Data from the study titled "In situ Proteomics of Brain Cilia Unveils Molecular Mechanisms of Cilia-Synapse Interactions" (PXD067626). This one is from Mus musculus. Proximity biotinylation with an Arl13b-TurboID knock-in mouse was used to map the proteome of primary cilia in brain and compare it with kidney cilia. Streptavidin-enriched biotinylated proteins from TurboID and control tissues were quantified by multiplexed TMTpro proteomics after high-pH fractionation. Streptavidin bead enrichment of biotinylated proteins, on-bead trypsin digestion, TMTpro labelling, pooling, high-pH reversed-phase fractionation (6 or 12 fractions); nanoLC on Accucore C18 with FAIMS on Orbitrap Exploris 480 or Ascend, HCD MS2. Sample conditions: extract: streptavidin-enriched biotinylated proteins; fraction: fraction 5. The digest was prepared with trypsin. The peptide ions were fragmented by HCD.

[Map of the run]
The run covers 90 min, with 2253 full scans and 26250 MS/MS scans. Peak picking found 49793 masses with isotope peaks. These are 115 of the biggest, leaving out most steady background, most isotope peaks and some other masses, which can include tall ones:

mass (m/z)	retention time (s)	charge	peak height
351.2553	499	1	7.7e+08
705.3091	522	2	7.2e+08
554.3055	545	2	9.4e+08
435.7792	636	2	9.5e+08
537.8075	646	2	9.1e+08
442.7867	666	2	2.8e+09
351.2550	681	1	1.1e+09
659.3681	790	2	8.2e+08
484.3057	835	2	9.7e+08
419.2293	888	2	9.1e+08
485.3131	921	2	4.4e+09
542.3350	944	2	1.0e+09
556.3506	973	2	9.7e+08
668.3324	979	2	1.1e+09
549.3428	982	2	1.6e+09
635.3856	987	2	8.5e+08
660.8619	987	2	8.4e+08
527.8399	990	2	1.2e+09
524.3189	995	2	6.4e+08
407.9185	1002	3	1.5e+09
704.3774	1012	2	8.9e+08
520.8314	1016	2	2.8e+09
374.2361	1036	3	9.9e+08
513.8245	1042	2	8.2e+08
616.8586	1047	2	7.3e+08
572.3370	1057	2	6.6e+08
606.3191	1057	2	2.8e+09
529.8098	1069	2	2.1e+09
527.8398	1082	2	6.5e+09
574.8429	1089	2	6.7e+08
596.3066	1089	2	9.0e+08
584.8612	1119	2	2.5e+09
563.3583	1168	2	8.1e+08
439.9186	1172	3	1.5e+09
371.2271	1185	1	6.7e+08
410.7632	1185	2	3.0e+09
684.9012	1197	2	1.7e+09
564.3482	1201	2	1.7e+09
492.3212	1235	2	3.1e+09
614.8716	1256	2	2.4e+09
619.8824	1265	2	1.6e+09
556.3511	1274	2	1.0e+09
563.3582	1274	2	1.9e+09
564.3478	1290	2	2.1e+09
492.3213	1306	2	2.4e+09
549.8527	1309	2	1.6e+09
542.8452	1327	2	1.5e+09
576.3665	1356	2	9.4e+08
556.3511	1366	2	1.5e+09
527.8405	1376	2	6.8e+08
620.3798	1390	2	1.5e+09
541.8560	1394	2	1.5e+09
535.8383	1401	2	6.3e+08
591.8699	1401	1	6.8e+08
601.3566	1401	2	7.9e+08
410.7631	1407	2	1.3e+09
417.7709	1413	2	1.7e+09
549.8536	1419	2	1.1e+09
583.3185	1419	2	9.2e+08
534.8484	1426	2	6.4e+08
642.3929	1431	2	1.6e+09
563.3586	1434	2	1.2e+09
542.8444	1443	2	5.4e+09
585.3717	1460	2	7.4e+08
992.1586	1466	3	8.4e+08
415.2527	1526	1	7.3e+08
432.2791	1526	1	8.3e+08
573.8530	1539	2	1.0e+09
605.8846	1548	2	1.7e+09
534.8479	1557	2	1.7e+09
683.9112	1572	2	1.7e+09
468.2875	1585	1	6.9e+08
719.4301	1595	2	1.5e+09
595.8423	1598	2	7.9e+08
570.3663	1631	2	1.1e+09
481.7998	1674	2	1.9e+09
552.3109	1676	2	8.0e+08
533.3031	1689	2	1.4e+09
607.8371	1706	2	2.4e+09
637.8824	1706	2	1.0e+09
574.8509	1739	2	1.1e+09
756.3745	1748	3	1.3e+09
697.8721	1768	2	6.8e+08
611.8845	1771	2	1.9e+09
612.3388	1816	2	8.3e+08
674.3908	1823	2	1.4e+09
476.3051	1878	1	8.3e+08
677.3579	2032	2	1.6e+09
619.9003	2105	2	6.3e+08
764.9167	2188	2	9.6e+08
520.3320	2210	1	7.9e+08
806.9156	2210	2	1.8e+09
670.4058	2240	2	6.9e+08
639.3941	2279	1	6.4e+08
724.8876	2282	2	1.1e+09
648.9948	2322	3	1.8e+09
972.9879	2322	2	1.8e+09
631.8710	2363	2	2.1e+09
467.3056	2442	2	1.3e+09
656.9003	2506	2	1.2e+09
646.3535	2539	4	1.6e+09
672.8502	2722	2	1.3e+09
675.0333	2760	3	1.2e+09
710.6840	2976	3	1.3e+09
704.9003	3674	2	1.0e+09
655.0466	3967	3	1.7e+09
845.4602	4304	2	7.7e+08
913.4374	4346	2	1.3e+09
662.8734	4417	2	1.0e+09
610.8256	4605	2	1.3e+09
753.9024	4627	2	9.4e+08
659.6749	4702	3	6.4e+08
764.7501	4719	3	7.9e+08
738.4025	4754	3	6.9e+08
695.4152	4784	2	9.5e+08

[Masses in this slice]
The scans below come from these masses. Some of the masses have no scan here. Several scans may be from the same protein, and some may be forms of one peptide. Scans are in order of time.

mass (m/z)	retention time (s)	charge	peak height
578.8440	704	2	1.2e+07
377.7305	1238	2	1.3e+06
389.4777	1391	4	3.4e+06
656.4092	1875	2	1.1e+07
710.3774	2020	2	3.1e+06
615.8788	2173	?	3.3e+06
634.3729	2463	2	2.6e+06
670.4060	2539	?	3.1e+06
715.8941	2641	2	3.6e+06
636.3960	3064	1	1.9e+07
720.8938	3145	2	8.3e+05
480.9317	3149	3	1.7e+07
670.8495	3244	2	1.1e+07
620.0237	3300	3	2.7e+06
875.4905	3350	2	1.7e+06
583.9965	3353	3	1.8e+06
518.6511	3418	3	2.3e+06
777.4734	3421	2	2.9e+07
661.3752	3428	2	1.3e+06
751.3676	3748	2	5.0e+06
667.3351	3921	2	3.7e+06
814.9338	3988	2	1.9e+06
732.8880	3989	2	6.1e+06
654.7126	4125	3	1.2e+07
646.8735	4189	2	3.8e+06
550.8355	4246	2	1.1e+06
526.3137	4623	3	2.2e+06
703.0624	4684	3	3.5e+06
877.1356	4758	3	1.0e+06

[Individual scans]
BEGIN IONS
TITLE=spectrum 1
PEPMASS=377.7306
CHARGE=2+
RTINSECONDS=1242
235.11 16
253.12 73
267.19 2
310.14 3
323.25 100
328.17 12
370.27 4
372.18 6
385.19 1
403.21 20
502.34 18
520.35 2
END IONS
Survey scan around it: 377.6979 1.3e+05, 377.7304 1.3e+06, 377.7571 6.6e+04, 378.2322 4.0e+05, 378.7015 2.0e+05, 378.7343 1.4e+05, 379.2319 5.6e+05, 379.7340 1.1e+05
Assignment: none found

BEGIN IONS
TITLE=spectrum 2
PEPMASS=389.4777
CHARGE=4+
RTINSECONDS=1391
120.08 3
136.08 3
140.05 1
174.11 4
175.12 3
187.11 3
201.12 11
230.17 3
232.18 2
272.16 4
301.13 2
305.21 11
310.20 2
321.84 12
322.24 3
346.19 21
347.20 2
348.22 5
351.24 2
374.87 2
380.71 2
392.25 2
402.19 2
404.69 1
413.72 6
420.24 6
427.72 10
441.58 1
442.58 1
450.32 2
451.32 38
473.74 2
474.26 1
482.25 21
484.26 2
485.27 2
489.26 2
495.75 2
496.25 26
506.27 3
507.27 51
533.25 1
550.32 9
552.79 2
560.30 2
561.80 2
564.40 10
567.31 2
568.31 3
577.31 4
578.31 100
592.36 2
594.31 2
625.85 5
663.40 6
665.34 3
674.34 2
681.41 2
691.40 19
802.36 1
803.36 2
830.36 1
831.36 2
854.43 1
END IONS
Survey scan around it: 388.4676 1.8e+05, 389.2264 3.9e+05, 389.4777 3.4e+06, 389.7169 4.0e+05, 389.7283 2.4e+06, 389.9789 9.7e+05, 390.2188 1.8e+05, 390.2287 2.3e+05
Assignment: (+304.21)-DRDYHLK(+304.21)
Conf.: 99%
Annotated peaks:
ion	m/z
imm Y	136.08
whole tag	305.21
b(3)++	346.19
y(3)++	351.24
a(1)	392.25
b(1)	420.24
b(4)++	427.72
y(1)	451.32
b(5)++	496.25
b(6)++	552.79
y(2)	564.40
b(3)-NH3	674.34
b(4)	854.43

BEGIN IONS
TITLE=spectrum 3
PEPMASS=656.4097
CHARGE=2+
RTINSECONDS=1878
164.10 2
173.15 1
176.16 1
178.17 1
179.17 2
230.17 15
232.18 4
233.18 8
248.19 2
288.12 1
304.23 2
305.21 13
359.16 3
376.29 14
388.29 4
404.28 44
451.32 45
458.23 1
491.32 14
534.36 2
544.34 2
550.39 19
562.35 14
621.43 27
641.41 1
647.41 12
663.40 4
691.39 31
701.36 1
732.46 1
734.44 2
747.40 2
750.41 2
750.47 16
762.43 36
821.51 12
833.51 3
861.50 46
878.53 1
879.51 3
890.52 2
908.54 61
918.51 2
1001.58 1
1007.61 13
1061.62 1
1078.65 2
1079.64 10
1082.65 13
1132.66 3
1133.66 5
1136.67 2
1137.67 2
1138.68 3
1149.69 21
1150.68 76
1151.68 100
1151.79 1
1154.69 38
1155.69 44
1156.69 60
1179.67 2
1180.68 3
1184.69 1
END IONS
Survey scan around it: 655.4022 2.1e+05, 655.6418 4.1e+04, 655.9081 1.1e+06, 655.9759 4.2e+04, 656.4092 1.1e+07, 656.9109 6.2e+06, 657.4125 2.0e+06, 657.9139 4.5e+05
Assignment: (+304.21)-VSAEAVK(+304.21)
Conf.: 99%
Annotated peaks:
ion	m/z
internal SAE	288.12
whole tag	305.21
internal SAEA	359.16
a(1)	376.29
b(1)	404.28
y(1)	451.32
b(2)	491.32
a(3)	534.36
b(3)-H2O	544.34
y(2)	550.39
b(3)	562.35
y(3)	621.43
parent-H2O++	647.41
a(4)	663.40
b(4)	691.39
y(4)-H2O	732.46
a(5)	734.44
y(4)	750.47
b(5)	762.43
y(5)	821.51
a(6)	833.51
b(6)	861.50
y(6)-H2O	890.52
y(6)	908.54

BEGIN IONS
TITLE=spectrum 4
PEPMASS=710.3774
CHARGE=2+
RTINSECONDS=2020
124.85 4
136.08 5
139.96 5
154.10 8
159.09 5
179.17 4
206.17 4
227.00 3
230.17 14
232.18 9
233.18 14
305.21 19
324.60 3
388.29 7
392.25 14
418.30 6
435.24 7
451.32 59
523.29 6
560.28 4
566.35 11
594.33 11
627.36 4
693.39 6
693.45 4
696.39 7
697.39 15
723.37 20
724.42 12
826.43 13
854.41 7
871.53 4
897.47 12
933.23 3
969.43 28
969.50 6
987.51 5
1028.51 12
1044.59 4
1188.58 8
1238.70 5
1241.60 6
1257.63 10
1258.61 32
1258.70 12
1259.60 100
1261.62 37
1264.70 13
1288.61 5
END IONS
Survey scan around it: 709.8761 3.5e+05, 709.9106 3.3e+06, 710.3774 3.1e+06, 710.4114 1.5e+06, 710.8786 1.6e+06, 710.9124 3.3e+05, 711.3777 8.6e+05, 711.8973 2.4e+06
Assignment: (+304.21)-SMAEMDK(+304.21)
Conf.: 99%
Annotated peaks:
ion	m/z
whole tag	305.21
b(1)	392.25
y(1)	451.32
b(2)	523.29
y(2)	566.35
b(3)	594.33
y(3)	697.39
b(4)	723.37
y(4)	826.43
b(5)	854.41
y(5)	897.47
b(6)	969.43
y(6)	1028.51

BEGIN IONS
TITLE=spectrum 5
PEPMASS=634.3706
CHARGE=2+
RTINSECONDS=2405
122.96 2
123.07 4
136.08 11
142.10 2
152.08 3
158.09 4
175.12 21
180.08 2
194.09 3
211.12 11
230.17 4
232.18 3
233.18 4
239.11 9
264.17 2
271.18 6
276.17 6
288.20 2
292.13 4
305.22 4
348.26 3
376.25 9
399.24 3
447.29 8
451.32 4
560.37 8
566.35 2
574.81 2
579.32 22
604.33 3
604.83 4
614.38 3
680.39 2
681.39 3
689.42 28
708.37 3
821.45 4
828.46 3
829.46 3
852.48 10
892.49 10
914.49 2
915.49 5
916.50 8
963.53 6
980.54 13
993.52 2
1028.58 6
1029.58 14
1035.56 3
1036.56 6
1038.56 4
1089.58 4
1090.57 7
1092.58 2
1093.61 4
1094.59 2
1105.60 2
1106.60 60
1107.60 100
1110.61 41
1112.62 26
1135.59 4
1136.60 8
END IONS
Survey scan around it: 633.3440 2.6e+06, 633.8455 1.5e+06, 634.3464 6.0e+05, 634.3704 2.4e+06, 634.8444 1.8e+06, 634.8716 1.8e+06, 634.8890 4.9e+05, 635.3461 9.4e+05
Assignment: (+304.21)-AAIEYQLR
Conf.: 99%
Annotated peaks:
ion	m/z
imm Y	136.08
y(1)-NH3	158.09
y(1)	175.12
y(2)-NH3	271.18
y(2)	288.20
whole tag	305.22
a(1)	348.26
b(1)	376.25
y(3)-NH3	399.24
b(2)	447.29
b(3)	560.37
y(4)	579.32
b(4)	689.42
y(5)	708.37
y(6)	821.45
b(5)	852.48
y(7)	892.49
b(6)	980.54

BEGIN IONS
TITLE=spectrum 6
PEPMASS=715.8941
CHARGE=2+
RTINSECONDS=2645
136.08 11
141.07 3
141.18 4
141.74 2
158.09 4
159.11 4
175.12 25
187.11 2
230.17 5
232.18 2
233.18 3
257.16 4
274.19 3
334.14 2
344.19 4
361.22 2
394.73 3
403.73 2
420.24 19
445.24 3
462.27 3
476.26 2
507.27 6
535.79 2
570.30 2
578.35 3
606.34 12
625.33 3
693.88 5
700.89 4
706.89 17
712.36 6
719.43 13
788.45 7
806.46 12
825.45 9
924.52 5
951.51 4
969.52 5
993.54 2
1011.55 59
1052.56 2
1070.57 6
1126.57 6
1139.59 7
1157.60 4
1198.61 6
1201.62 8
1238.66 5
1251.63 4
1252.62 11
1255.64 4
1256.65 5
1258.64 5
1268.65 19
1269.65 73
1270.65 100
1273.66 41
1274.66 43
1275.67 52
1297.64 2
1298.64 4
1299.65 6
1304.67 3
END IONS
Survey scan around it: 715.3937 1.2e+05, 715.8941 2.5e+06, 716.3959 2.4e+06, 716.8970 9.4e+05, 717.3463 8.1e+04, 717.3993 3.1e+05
Assignment: (+304.21)-DSVLSYTSVR
Conf.: 99%
Annotated peaks:
ion	m/z
imm Y	136.08
y(1)-NH3	158.09
y(1)	175.12
y(2)-NH3	257.16
y(2)	274.19
y(3)-NH3	344.19
y(3)	361.22
b(1)	420.24
y(4)-NH3	445.24
y(4)	462.27
b(2)	507.27
a(3)	578.35
b(3)	606.34
y(5)	625.33
parent-H2O++	706.89
y(6)	712.36
b(4)	719.43
b(5)-H2O	788.45
b(5)	806.46
y(7)	825.45
y(8)	924.52
b(6)-H2O	951.51
b(6)	969.52
y(9)-H2O	993.54
y(9)	1011.55
b(7)-H2O	1052.56
b(7)	1070.57
b(8)-H2O	1139.59
b(8)	1157.60
b(9)-H2O	1238.66

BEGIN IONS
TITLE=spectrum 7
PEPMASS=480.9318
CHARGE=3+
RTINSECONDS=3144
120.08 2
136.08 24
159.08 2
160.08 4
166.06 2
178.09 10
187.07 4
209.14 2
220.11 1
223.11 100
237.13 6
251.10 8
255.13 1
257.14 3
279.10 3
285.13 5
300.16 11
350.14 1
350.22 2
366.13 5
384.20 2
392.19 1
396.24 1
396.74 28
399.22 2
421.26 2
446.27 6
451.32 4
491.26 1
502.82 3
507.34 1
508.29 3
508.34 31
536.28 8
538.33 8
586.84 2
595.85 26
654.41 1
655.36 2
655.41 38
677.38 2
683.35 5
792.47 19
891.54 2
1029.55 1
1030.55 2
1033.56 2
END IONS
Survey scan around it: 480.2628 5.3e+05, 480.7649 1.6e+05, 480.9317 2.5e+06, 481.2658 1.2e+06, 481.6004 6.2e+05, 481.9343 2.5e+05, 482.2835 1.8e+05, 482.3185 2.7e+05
Assignment: SYDALVHFGK(+304.21)
Conf.: 99%
Annotated peaks:
ion	m/z
imm F	120.08
imm Y	136.08
internal DA-CO	159.08
internal DA	187.07
internal VH-CO	209.14
a(2)	223.11
internal VH	237.13
b(2)	251.10
internal HF-CO	257.14
internal YD	279.10
internal HF	285.13
internal DAL	300.16
internal YDA	350.14
internal LVH	350.22
b(3)	366.13
internal VHF	384.20
y(4)++	396.74
internal DALV	399.22
internal ALVH	421.26
y(5)++	446.27
y(1)	451.32
y(6)++	502.82
y(2)	508.34
y(7)++	538.33
y(8)-H2O++	586.84
y(8)++	595.85
y(3)	655.41
y(9)++	677.38
y(4)	792.47
y(5)	891.54

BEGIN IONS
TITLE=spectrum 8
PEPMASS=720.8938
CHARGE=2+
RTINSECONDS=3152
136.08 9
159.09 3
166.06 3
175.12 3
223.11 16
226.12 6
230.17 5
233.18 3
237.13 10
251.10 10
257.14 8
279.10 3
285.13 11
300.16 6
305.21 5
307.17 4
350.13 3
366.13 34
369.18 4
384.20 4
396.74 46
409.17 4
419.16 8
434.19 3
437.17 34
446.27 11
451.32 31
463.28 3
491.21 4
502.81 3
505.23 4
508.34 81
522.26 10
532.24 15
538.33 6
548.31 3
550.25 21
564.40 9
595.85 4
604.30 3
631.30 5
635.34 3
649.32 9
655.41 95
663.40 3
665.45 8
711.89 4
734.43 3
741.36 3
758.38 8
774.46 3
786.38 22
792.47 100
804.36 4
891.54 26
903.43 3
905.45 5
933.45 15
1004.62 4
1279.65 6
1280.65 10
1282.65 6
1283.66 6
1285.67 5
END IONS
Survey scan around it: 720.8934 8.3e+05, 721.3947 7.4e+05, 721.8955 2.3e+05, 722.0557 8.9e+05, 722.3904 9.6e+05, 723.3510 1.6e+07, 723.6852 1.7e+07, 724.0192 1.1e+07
The same neutral mass as scan 7, in a different charge state and at about the same time. Recurring here: scan 7's y(2), y(3), y(4), y(5), y(5)++, y(6)++, y(7)++ and y(8)++.
Assignment: SYDALVHFGK(+304.21)
Conf.: 99%
Annotated peaks:
ion	m/z
imm Y	136.08
a(2)	223.11
internal VH	237.13
b(2)	251.10
internal HF-CO	257.14
internal YD	279.10
internal HF	285.13
internal DAL	300.16
whole tag	305.21
internal YDA	350.13
b(3)	366.13
internal VHF	384.20
a(4)	409.17
b(4)-H2O	419.16
b(4)	437.17
y(5)++	446.27
y(1)	451.32
y(6)++	502.81
y(2)	508.34
a(5)	522.26
b(5)-H2O	532.24
y(7)++	538.33
b(5)	550.25
y(8)++	595.85
b(6)-H2O	631.30
b(6)	649.32
y(3)	655.41
parent-H2O++	711.89
a(7)	758.38
y(4)-H2O	774.46
b(7)	786.38
y(4)	792.47
y(5)	891.54
a(8)	905.45
b(8)	933.45
y(6)	1004.62

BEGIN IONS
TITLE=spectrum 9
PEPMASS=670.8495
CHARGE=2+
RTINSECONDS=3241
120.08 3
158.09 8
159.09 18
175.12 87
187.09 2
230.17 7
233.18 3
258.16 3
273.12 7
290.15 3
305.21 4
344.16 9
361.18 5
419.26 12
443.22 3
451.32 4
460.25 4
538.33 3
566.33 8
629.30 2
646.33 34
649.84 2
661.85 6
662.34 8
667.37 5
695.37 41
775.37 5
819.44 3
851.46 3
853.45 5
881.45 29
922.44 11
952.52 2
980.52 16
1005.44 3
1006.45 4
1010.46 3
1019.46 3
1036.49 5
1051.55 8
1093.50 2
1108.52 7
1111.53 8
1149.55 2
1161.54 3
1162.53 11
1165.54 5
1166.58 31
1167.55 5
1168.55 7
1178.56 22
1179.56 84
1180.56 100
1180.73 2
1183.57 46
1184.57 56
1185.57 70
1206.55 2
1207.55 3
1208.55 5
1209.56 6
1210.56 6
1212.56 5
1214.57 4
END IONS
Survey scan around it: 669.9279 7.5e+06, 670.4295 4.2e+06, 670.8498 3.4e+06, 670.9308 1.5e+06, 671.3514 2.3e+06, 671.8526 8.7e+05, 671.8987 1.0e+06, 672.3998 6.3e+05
Assignment: (+304.21)-NFEWVADR
Conf.: 99%
Annotated peaks:
ion	m/z
imm F	120.08
y(1)-NH3	158.09
imm W	159.09
y(1)	175.12
y(2)-NH3	273.12
y(2)	290.15
whole tag	305.21
y(3)-NH3	344.16
y(3)	361.18
b(1)	419.26
y(4)-NH3	443.22
y(4)	460.25
a(2)	538.33
b(2)	566.33
y(5)-NH3	629.30
y(5)	646.33
parent-H2O++	661.85
parent-NH3++	662.34
a(3)	667.37
b(3)	695.37
y(6)	775.37
a(4)	853.45
b(4)	881.45
y(7)	922.44
a(5)	952.52
b(5)	980.52
b(6)	1051.55
b(7)-NH3	1149.55
b(7)	1166.58

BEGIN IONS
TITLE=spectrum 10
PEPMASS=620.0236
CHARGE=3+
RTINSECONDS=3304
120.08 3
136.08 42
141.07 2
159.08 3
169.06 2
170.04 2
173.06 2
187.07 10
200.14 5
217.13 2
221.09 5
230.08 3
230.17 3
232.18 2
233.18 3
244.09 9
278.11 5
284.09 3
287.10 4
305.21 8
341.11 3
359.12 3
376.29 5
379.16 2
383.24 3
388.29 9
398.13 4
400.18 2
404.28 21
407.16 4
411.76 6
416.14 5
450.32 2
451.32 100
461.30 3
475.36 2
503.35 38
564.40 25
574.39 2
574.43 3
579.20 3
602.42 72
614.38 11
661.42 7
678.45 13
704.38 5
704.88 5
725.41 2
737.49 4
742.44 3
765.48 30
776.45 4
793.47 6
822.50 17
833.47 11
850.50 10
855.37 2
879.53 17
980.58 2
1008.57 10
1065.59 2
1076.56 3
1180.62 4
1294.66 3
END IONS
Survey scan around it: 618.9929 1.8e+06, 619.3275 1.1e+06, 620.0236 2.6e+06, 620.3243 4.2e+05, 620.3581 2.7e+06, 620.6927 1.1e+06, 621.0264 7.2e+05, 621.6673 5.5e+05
Assignment: (+304.21)-VVVYGGEGDNLK(+304.21)
Conf.: 99%
Annotated peaks:
ion	m/z
imm Y	136.08
internal GE-CO	159.08
internal GE-H2O	169.06
internal GD	173.06
internal GE	187.07
internal YG	221.09
internal DN	230.08
internal GGE	244.09
internal YGG	278.11
internal GDN	287.10
whole tag	305.21
internal GEGD	359.12
a(1)	376.29
internal GDNL	400.18
b(1)	404.28
internal YGGE	407.16
internal EGDN	416.14
y(1)	451.32
a(2)	475.36
b(2)	503.35
y(2)	564.40
a(3)	574.43
b(3)	602.42
y(3)-NH3	661.42
y(3)	678.45
a(4)	737.49
b(4)	765.48
y(4)-NH3	776.45
y(4)	793.47
b(5)	822.50
y(5)-NH3	833.47
y(5)	850.50
b(6)	879.53
a(7)	980.58
b(7)	1008.57
b(8)	1065.59
y(8)-NH3	1076.56
b(9)	1180.62
b(10)	1294.66

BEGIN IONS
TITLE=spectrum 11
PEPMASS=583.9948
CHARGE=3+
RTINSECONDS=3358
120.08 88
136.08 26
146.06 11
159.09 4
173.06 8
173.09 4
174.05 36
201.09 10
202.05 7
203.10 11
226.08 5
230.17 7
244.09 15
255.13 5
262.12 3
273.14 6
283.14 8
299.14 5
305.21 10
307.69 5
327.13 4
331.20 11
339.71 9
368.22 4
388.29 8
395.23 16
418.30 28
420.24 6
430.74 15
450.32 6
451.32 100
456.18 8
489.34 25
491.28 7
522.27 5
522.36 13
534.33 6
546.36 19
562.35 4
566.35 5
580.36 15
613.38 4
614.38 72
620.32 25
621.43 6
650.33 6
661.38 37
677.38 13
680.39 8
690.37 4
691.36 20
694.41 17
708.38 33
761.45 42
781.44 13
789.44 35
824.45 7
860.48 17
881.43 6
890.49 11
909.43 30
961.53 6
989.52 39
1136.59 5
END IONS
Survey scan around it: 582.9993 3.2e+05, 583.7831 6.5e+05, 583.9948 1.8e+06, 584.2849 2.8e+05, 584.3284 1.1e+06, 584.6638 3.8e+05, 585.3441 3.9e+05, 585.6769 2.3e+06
Assignment: (+304.21)-LAGDQAEFYK(+304.21)
Conf.: 99%
Annotated peaks:
ion	m/z
imm F	120.08
imm Y	136.08
internal GD	173.06
internal AE-CO	173.09
internal AE	201.09
internal DQ	244.09
whole tag	305.21
y(2)++	307.69
b(1)	418.30
y(1)	451.32
b(2)	489.34
b(3)	546.36
y(2)	614.38
b(4)	661.38
y(3)	761.45
b(5)	789.44
b(6)	860.48
y(4)	890.49
y(5)	961.53
b(7)	989.52
b(8)	1136.59

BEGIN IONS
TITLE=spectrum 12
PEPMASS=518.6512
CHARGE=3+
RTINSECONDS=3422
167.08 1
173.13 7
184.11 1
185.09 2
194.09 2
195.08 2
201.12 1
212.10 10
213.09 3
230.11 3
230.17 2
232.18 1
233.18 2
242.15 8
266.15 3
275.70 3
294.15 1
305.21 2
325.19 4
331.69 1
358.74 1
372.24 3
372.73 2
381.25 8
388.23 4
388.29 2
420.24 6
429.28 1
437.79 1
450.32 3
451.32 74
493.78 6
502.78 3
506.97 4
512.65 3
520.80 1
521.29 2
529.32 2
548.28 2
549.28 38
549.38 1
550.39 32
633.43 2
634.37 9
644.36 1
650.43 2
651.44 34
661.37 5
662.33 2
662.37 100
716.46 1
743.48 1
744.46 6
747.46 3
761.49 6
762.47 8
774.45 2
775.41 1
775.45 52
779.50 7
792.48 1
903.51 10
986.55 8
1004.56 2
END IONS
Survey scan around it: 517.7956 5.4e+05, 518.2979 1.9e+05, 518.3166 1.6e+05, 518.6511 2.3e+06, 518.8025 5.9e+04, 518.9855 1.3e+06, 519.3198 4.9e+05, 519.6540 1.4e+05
Assignment: (+304.21)-DEILQTVK(+304.21)
Conf.: 99%
Annotated peaks:
ion	m/z
internal TV-CO	173.13
internal TV	201.12
internal QT-H2O	212.10
internal QT	230.11
internal LQ	242.15
y(2)++	275.70
whole tag	305.21
y(4)-H2O++	381.25
b(1)	420.24
y(5)-H2O++	437.79
y(1)	451.32
parent-H2O+++	512.65
a(2)	521.29
b(2)	549.28
y(2)	550.39
y(3)-H2O	633.43
a(3)	634.37
b(3)-H2O	644.36
y(3)	651.44
b(3)	662.37
a(4)	747.46
y(4)-H2O	761.49
y(4)-NH3	762.47
b(4)	775.45
y(4)	779.50
b(5)	903.51
b(6)-H2O	986.55
b(6)	1004.56

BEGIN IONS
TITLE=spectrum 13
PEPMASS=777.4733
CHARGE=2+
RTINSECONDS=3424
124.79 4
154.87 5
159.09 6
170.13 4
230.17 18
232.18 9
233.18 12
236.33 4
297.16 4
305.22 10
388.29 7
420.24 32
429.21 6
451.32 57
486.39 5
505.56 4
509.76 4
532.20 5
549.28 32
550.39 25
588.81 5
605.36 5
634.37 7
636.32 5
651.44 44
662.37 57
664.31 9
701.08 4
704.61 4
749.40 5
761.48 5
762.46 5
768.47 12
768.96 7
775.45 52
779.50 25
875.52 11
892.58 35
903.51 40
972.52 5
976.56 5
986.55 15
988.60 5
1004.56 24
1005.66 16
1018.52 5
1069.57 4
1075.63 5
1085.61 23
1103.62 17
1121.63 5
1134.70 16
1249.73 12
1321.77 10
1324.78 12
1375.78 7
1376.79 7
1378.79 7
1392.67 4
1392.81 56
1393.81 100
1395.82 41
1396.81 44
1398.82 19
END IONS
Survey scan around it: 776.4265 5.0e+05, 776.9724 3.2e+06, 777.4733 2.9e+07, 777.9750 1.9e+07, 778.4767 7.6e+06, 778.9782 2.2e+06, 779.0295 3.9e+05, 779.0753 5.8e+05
Same neutral mass as scan 12, at another charge and at about the same time. Recurring here: that scan's b(3), b(4), b(5), b(6), y(1), y(2), y(3) and y(4).
Assignment: (+304.21)-DEILQTVK(+304.21)
Conf.: 99%
Annotated peaks:
ion	m/z
whole tag	305.22
b(1)	420.24
y(1)	451.32
b(2)	549.28
y(2)	550.39
a(3)	634.37
y(3)	651.44
b(3)	662.37
y(4)-H2O	761.48
y(4)-NH3	762.46
parent-H2O++	768.47
parent-NH3++	768.96
b(4)	775.45
y(4)	779.50
a(5)	875.52
y(5)	892.58
b(5)	903.51
a(6)	976.56
b(6)-H2O	986.55
b(6)	1004.56
y(6)	1005.66
a(7)	1075.63
b(7)-H2O	1085.61
b(7)	1103.62
y(7)	1134.70

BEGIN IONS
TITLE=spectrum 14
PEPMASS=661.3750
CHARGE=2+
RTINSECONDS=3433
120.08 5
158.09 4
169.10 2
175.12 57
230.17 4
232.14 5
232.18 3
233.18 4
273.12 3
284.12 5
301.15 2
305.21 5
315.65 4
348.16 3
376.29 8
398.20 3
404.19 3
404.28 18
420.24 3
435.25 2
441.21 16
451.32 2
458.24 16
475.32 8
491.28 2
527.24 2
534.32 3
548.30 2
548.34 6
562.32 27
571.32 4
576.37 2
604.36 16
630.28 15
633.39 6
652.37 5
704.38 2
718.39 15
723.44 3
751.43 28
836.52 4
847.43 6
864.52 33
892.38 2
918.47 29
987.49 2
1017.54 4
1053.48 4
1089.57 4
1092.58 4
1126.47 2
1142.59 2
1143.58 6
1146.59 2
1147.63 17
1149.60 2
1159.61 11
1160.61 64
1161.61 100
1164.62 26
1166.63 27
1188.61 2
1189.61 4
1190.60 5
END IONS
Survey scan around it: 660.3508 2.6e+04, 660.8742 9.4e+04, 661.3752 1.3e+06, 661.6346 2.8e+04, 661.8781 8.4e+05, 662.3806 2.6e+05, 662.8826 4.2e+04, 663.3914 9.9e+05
Assignment: (+304.21)-VAEFIPADR
Conf.: 99%
Annotated peaks:
ion	m/z
imm F	120.08
y(1)-NH3	158.09
internal PA	169.10
y(1)	175.12
y(2)-NH3	273.12
internal PAD	284.12
whole tag	305.21
internal AEF	348.16
a(1)	376.29
b(1)	404.28
y(4)-NH3	441.21
y(4)	458.24
b(2)	475.32
y(5)	571.32
a(3)	576.37
b(3)	604.36
parent-H2O++	652.37
y(6)	718.39
a(4)	723.44
b(4)	751.43
a(5)	836.52
y(7)	847.43
b(5)	864.52
y(8)	918.47
b(8)	1147.63

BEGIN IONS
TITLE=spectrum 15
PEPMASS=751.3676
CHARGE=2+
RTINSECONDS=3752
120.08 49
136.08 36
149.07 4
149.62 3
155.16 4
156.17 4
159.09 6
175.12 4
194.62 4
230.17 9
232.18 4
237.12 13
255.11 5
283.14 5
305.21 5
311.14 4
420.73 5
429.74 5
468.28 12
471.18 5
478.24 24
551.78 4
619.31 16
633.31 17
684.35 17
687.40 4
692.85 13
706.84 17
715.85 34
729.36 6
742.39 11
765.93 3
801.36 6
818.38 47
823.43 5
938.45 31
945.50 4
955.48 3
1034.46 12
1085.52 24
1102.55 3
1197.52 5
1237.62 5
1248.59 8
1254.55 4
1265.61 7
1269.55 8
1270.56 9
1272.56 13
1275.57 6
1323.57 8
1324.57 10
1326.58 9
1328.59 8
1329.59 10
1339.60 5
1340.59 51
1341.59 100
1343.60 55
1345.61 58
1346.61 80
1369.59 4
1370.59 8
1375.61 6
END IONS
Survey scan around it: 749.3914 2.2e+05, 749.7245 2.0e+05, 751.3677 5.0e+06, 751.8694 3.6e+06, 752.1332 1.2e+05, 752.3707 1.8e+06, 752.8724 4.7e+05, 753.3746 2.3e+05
Assignment: (+304.21)-YTDRDFYFA
Conf.: 99%
Annotated peaks:
ion	m/z
imm F	120.08
imm Y	136.08
y(2)	237.12
whole tag	305.21
b(4)++	420.73
b(1)	468.28
b(5)++	478.24
b(6)++	551.78
b(7)++	633.31
b(3)	684.35
b(8)++	706.84
y(6)-NH3	801.36
y(6)	818.38
b(4)-NH3	823.43
b(5)-NH3	938.45
b(5)	955.48
y(8)	1034.46
b(6)-NH3	1085.52
b(6)	1102.55
a(7)	1237.62
b(7)-NH3	1248.59
b(7)	1265.61

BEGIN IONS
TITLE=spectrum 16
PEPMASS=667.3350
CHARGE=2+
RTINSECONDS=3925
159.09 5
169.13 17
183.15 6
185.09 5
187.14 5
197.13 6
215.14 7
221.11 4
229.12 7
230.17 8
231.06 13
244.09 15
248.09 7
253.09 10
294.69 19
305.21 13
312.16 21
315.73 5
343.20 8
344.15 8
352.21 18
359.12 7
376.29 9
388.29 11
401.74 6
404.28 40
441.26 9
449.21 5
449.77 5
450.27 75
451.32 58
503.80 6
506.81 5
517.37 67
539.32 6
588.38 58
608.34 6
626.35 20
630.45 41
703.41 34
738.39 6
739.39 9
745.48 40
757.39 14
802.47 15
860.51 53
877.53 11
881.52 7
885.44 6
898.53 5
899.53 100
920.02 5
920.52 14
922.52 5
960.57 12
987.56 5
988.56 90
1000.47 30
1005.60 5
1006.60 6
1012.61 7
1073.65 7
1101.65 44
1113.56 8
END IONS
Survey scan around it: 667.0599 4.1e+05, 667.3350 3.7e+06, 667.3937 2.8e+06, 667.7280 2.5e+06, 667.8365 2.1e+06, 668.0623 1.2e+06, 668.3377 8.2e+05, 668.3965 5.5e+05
Assignment: (+304.21)-SFSMQDLTT
Conf.: 75%
Annotated peaks:
ion	m/z
y(2)	221.11
whole tag	305.21
b(2)	539.32
b(3)-H2O	608.34
b(3)	626.35
b(4)	757.39
b(5)	885.44
b(6)	1000.47
b(7)	1113.56

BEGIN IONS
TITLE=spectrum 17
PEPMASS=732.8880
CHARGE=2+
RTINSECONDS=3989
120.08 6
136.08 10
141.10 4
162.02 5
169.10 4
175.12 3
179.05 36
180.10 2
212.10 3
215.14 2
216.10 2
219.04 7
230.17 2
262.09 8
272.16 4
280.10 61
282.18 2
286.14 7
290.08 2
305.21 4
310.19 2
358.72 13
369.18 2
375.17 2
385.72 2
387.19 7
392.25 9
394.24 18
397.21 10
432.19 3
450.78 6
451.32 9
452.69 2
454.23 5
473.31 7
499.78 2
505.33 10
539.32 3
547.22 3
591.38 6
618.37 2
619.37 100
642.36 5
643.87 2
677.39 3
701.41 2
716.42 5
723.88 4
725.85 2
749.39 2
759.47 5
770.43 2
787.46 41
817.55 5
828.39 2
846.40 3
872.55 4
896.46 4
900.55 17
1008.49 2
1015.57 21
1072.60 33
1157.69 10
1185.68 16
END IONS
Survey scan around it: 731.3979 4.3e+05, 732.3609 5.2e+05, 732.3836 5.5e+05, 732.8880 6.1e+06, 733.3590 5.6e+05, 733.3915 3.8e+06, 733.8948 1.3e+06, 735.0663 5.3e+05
Assignment: (+304.21)-SLNPALDGLTC(+57.02)
Conf.: 99%
Annotated peaks:
ion	m/z
internal PA-CO	141.10
internal PA	169.10
y(1)	179.05
internal NP	212.10
internal LT	215.14
y(2)-H2O	262.09
internal GLT	272.16
y(2)	280.10
internal PAL	282.18
internal LDG	286.14
whole tag	305.21
y(3)-H2O	375.17
internal DGLT	387.19
b(1)	392.25
internal PALD	397.21
y(4)-H2O	432.19
internal PALDG	454.23
b(2)	505.33
y(5)-H2O	547.22
a(3)	591.38
b(3)	619.37
b(4)	716.42
parent-H2O++	723.88
a(5)	759.47
b(5)-NH3	770.43
b(5)	787.46
y(8)-H2O	828.39
y(8)	846.40
a(6)	872.55
b(6)	900.55
b(7)	1015.57
b(8)	1072.60
a(9)	1157.69
b(9)	1185.68

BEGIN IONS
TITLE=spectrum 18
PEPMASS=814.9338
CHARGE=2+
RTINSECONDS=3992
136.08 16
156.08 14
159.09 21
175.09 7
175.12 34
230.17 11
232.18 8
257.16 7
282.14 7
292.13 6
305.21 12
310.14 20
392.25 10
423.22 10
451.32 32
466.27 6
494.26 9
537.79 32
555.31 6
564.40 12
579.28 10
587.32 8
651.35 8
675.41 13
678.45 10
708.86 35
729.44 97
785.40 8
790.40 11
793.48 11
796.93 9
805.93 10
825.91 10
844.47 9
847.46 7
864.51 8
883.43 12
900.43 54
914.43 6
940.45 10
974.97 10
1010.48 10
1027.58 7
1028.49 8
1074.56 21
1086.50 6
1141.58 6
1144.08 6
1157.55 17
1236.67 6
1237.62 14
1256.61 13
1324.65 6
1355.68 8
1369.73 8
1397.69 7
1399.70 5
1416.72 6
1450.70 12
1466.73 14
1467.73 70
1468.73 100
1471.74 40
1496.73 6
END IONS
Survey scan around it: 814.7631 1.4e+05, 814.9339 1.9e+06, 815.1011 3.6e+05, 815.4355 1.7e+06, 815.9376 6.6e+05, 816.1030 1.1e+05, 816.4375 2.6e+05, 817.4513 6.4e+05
Assignment: (+304.21)-SYTEDWAVVVR
Conf.: 99%
Annotated peaks:
ion	m/z
imm Y	136.08
imm W	159.09
y(1)	175.12
y(2)-NH3	257.16
whole tag	305.21
b(1)	392.25
y(9)++	537.79
b(2)	555.31
y(6)	729.44
b(4)	785.40
parent-H2O++	805.93
y(7)	844.47
b(5)	900.43
y(9)	1074.56
b(7)	1157.55
y(10)	1237.62
b(8)	1256.61
b(9)	1355.68

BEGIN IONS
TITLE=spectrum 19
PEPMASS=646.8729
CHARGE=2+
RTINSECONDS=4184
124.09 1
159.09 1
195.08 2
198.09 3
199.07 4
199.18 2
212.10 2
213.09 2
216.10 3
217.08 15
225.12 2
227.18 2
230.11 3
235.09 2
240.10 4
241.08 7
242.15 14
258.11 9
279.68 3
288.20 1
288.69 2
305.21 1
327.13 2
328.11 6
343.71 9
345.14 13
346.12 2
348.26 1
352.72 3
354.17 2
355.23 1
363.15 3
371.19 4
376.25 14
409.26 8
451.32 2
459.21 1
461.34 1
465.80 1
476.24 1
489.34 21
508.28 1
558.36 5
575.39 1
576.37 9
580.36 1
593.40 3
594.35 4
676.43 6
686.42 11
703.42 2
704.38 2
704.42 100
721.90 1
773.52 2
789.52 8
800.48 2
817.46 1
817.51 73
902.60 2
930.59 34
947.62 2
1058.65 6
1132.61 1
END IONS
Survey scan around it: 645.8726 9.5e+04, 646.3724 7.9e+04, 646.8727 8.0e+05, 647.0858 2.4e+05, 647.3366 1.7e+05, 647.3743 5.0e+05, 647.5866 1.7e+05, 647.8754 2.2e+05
Assignment: (+304.21)-AISQILQES
Conf.: 99%
Annotated peaks:
ion	m/z
internal SQ-H2O	198.09
internal IL-CO	199.18
internal SQ	216.10
y(2)-H2O	217.08
internal IL	227.18
internal QE-CO	230.11
y(2)	235.09
internal QE-H2O	240.10
internal QI	242.15
internal QE	258.11
whole tag	305.21
y(3)-H2O	345.14
y(3)-NH3	346.12
a(1)	348.26
internal QIL	355.23
y(3)	363.15
internal LQE	371.19
b(1)	376.25
y(4)-NH3	459.21
a(2)	461.34
y(4)	476.24
b(2)	489.34
b(3)-H2O	558.36
b(3)	576.37
a(4)	676.43
b(4)-H2O	686.42
b(4)	704.42
a(5)	789.52
b(5)-NH3	800.48
b(5)	817.51
a(6)	902.60
b(6)	930.59
b(7)	1058.65

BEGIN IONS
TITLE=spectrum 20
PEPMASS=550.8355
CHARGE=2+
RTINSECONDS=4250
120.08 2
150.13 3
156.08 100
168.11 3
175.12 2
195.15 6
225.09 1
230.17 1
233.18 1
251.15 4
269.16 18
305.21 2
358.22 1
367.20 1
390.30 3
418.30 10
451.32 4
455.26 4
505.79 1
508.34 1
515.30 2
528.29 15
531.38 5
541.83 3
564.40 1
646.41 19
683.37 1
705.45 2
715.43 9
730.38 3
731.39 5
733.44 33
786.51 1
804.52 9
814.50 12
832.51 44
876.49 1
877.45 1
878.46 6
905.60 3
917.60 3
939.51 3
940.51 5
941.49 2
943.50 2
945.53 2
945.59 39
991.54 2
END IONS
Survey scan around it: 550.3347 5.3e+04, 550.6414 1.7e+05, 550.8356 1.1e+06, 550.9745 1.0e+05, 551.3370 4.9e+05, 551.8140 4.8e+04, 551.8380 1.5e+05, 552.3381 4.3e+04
Assignment: (+304.21)-ILDSVLH
Conf.: 99%
Annotated peaks:
ion	m/z
y(1)	156.08
y(2)-H2O	251.15
y(2)	269.16
whole tag	305.21
a(1)	390.30
b(1)	418.30
y(4)	455.26
b(2)	531.38
parent-H2O++	541.83
b(3)	646.41
y(6)	683.37
a(4)	705.45
b(4)-H2O	715.43
b(4)	733.44
a(5)	804.52
b(5)-H2O	814.50
b(5)	832.51
a(6)	917.60
b(6)	945.59

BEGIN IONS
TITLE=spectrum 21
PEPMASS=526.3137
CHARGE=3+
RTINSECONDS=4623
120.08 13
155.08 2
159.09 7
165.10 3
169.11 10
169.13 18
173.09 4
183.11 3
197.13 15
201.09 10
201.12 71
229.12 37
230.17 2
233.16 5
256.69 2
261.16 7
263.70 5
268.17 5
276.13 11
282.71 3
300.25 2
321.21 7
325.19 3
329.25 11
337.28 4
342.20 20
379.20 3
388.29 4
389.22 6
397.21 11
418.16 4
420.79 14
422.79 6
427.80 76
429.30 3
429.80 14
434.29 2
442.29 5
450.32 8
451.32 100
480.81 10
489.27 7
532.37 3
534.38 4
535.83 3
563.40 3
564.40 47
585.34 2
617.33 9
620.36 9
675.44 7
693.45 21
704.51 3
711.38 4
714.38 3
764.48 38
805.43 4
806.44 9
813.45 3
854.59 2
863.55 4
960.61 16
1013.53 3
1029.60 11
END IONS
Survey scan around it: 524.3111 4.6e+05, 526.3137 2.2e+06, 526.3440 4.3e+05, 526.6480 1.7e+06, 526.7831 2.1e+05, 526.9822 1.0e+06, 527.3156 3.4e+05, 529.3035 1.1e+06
Assignment: DLLFQPVAELK(+304.21)
Conf.: 99%
Annotated peaks:
ion	m/z
imm F	120.08
internal PV-CO	169.13
internal AE-CO	173.09
internal PV	197.13
internal AE	201.09
a(2)	201.12
b(2)	229.12
internal LF-CO	233.16
internal LF	261.16
internal PVA	268.17
internal FQ	276.13
y(2)++	282.71
internal QPV	325.19
b(3)	342.20
internal LFQ	389.22
internal PVAE	397.21
y(1)-NH3	434.29
y(1)	451.32
y(6)++	480.81
b(4)	489.27
y(7)-H2O++	535.83
y(2)	564.40
b(5)	617.33
y(3)-H2O	675.44
y(3)	693.45
b(6)	714.38
y(4)	764.48
b(7)	813.45
y(5)	863.55
y(6)	960.61
b(9)	1013.53

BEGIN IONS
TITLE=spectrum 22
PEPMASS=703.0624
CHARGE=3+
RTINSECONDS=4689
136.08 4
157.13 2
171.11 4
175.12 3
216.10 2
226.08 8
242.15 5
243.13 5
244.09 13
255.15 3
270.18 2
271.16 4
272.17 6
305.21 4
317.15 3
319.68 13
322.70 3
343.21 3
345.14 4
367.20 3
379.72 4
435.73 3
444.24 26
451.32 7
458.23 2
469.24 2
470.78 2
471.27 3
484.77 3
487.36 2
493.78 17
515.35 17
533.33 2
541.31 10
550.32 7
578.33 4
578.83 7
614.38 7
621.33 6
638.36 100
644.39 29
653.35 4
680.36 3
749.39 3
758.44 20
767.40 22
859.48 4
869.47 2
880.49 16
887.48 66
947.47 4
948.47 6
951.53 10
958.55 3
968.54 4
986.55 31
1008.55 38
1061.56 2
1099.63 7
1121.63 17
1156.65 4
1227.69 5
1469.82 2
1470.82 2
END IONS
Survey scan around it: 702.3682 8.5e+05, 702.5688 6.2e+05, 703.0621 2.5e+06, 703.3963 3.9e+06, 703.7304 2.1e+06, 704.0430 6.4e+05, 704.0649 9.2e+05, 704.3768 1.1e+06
Assignment: (+304.21)-PLENEVLGALEPPTAPR
Conf.: 99%
Annotated peaks:
ion	m/z
internal LG	171.11
y(1)	175.12
internal EN-CO	216.10
internal EN-H2O	226.08
internal LGA	242.15
internal LE	243.13
internal EN	244.09
y(2)-NH3	255.15
internal VLG	270.18
y(5)++	271.16
y(2)	272.17
whole tag	305.21
y(6)++	319.68
y(3)	343.21
internal PPTA	367.20
a(2)	487.36
b(2)	515.35
y(5)	541.31
y(6)-NH3	621.33
y(6)	638.36
b(3)	644.39
y(7)-H2O	749.39
b(4)	758.44
y(7)	767.40
a(5)	859.48
b(5)-H2O	869.47
y(8)	880.49
b(5)	887.48
y(9)	951.53
a(6)	958.55
b(6)-H2O	968.54
b(6)	986.55
y(10)	1008.55
b(7)	1099.63
y(11)	1121.63
b(8)	1156.65
b(9)	1227.69
b(11)	1469.82
b(11) 13C	1470.82

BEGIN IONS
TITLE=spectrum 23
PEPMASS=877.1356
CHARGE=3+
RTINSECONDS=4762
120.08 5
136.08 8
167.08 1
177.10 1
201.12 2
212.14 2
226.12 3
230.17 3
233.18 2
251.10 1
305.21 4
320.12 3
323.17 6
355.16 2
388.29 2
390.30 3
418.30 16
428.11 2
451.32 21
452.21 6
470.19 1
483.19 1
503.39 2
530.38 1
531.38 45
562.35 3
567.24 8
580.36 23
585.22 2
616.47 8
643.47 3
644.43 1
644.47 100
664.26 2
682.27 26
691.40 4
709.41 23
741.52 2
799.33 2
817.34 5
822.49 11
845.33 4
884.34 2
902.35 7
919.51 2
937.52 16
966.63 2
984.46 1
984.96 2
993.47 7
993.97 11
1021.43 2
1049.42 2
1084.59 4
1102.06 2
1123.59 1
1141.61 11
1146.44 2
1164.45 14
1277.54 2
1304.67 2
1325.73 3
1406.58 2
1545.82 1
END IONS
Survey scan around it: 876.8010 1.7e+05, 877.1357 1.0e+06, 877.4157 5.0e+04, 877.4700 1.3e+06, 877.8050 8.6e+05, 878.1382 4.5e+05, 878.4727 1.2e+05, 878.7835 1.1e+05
Assignment: (+304.21)-LLIPPQEDDYGFDLEEK(+304.21)
Conf.: 99%
Annotated peaks:
ion	m/z
imm F	120.08
imm Y	136.08
internal PQ	226.12
whole tag	305.21
internal GFD	320.12
internal PPQ	323.17
internal PQE	355.16
a(1)	390.30
b(1)	418.30
y(1)	451.32
internal PPQE	452.21
internal PQED	470.19
internal DYGF	483.19
a(2)	503.39
b(2)	531.38
y(2)-H2O	562.35
internal PPQED	567.24
y(2)	580.36
internal PQEDD	585.22
a(3)	616.47
b(3)	644.47
internal PPQEDD	682.27
y(3)-H2O	691.40
y(3)	709.41
b(4)	741.52
y(4)	822.49
y(5)-H2O	919.51
y(5)	937.52
b(6)	966.63
y(14)-H2O++	984.46
y(14)-NH3++	984.96
y(14)++	993.47
y(14)++ 13C	993.97
y(6)	1084.59
y(7)-H2O	1123.59
y(7)	1141.61
y(8)	1304.67
b(9)	1325.73
b(11)	1545.82

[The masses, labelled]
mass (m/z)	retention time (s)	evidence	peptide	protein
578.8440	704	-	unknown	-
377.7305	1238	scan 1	unknown	-
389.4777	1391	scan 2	(+304.21)-DRDYHLK(+304.21)	Prex1
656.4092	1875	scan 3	(+304.21)-VSAEAVK(+304.21)	Ppm1a
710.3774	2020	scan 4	(+304.21)-SMAEMDK(+304.21)	Lrsam1
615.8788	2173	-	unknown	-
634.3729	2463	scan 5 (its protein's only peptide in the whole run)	(+304.21)-AAIEYQLR	Ift70b (or a close relative) (rests on one peptide)
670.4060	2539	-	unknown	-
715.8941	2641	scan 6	(+304.21)-DSVLSYTSVR	Prex1
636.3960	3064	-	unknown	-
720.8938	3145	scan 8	SYDALVHFGK(+304.21)	Reep1
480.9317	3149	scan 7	SYDALVHFGK(+304.21)	Reep1
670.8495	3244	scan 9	(+304.21)-NFEWVADR	Paics
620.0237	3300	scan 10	(+304.21)-VVVYGGEGDNLK(+304.21)	Hectd3
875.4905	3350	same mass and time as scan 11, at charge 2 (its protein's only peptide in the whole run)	(+304.21)-LAGDQAEFYK(+304.21)	Oxa1l (rests on one peptide)
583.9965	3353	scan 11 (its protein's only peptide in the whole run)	(+304.21)-LAGDQAEFYK(+304.21)	Oxa1l (rests on one peptide)
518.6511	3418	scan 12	(+304.21)-DEILQTVK(+304.21)	Lrsam1
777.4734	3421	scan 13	(+304.21)-DEILQTVK(+304.21)	Lrsam1
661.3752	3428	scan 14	(+304.21)-VAEFIPADR	Wdr47
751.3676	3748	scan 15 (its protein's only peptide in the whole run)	(+304.21)-YTDRDFYFA	Predicted gene, 55359 (A0A2I3BQS8) (rests on one peptide)
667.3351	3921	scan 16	(+304.21)-SFSMQDLTT (uncertain)	Reep1, if the peptide is right
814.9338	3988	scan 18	(+304.21)-SYTEDWAVVVR	Dock7
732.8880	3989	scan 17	(+304.21)-SLNPALDGLTC(+57.02)	Wdr47
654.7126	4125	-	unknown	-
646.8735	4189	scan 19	(+304.21)-AISQILQES	Lrsam1
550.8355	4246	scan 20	(+304.21)-ILDSVLH	Hectd3
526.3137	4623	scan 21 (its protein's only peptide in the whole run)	DLLFQPVAELK(+304.21)	Pfkp (rests on one peptide)
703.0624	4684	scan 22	(+304.21)-PLENEVLGALEPPTAPR	Lrsam1
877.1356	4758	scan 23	(+304.21)-LLIPPQEDDYGFDLEEK(+304.21)	Prex1

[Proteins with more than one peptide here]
- Scans 2, 6 and 23: 3 peptides of Phosphatidylinositol 3,4,5-trisphosphate-dependent Rac exchanger 1 protein (Prex1, Q69ZK0). These scans cover residues 526-532, 621-637 and 1169-1178 of its 1650 residues.
- Scans 4, 12, 13, 19 and 22: 4 peptides of E3 ubiquitin-protein ligase LRSAM1 (Lrsam1, Q80ZI6). These scans cover residues 293-300, 420-426, 442-450 and 641-657 of its 727 residues.
- Scans 10 and 20: 2 peptides of E3 ubiquitin-protein ligase HECTD3 (Hectd3, Q3U487). These scans cover residues 310-321 and 417-423 of its 861 residues.
- Scans 14 and 17: 2 peptides of WD repeat-containing protein 47 (Wdr47, Q8CGF6). These scans cover residues 172-180 and 312-322 of its 920 residues.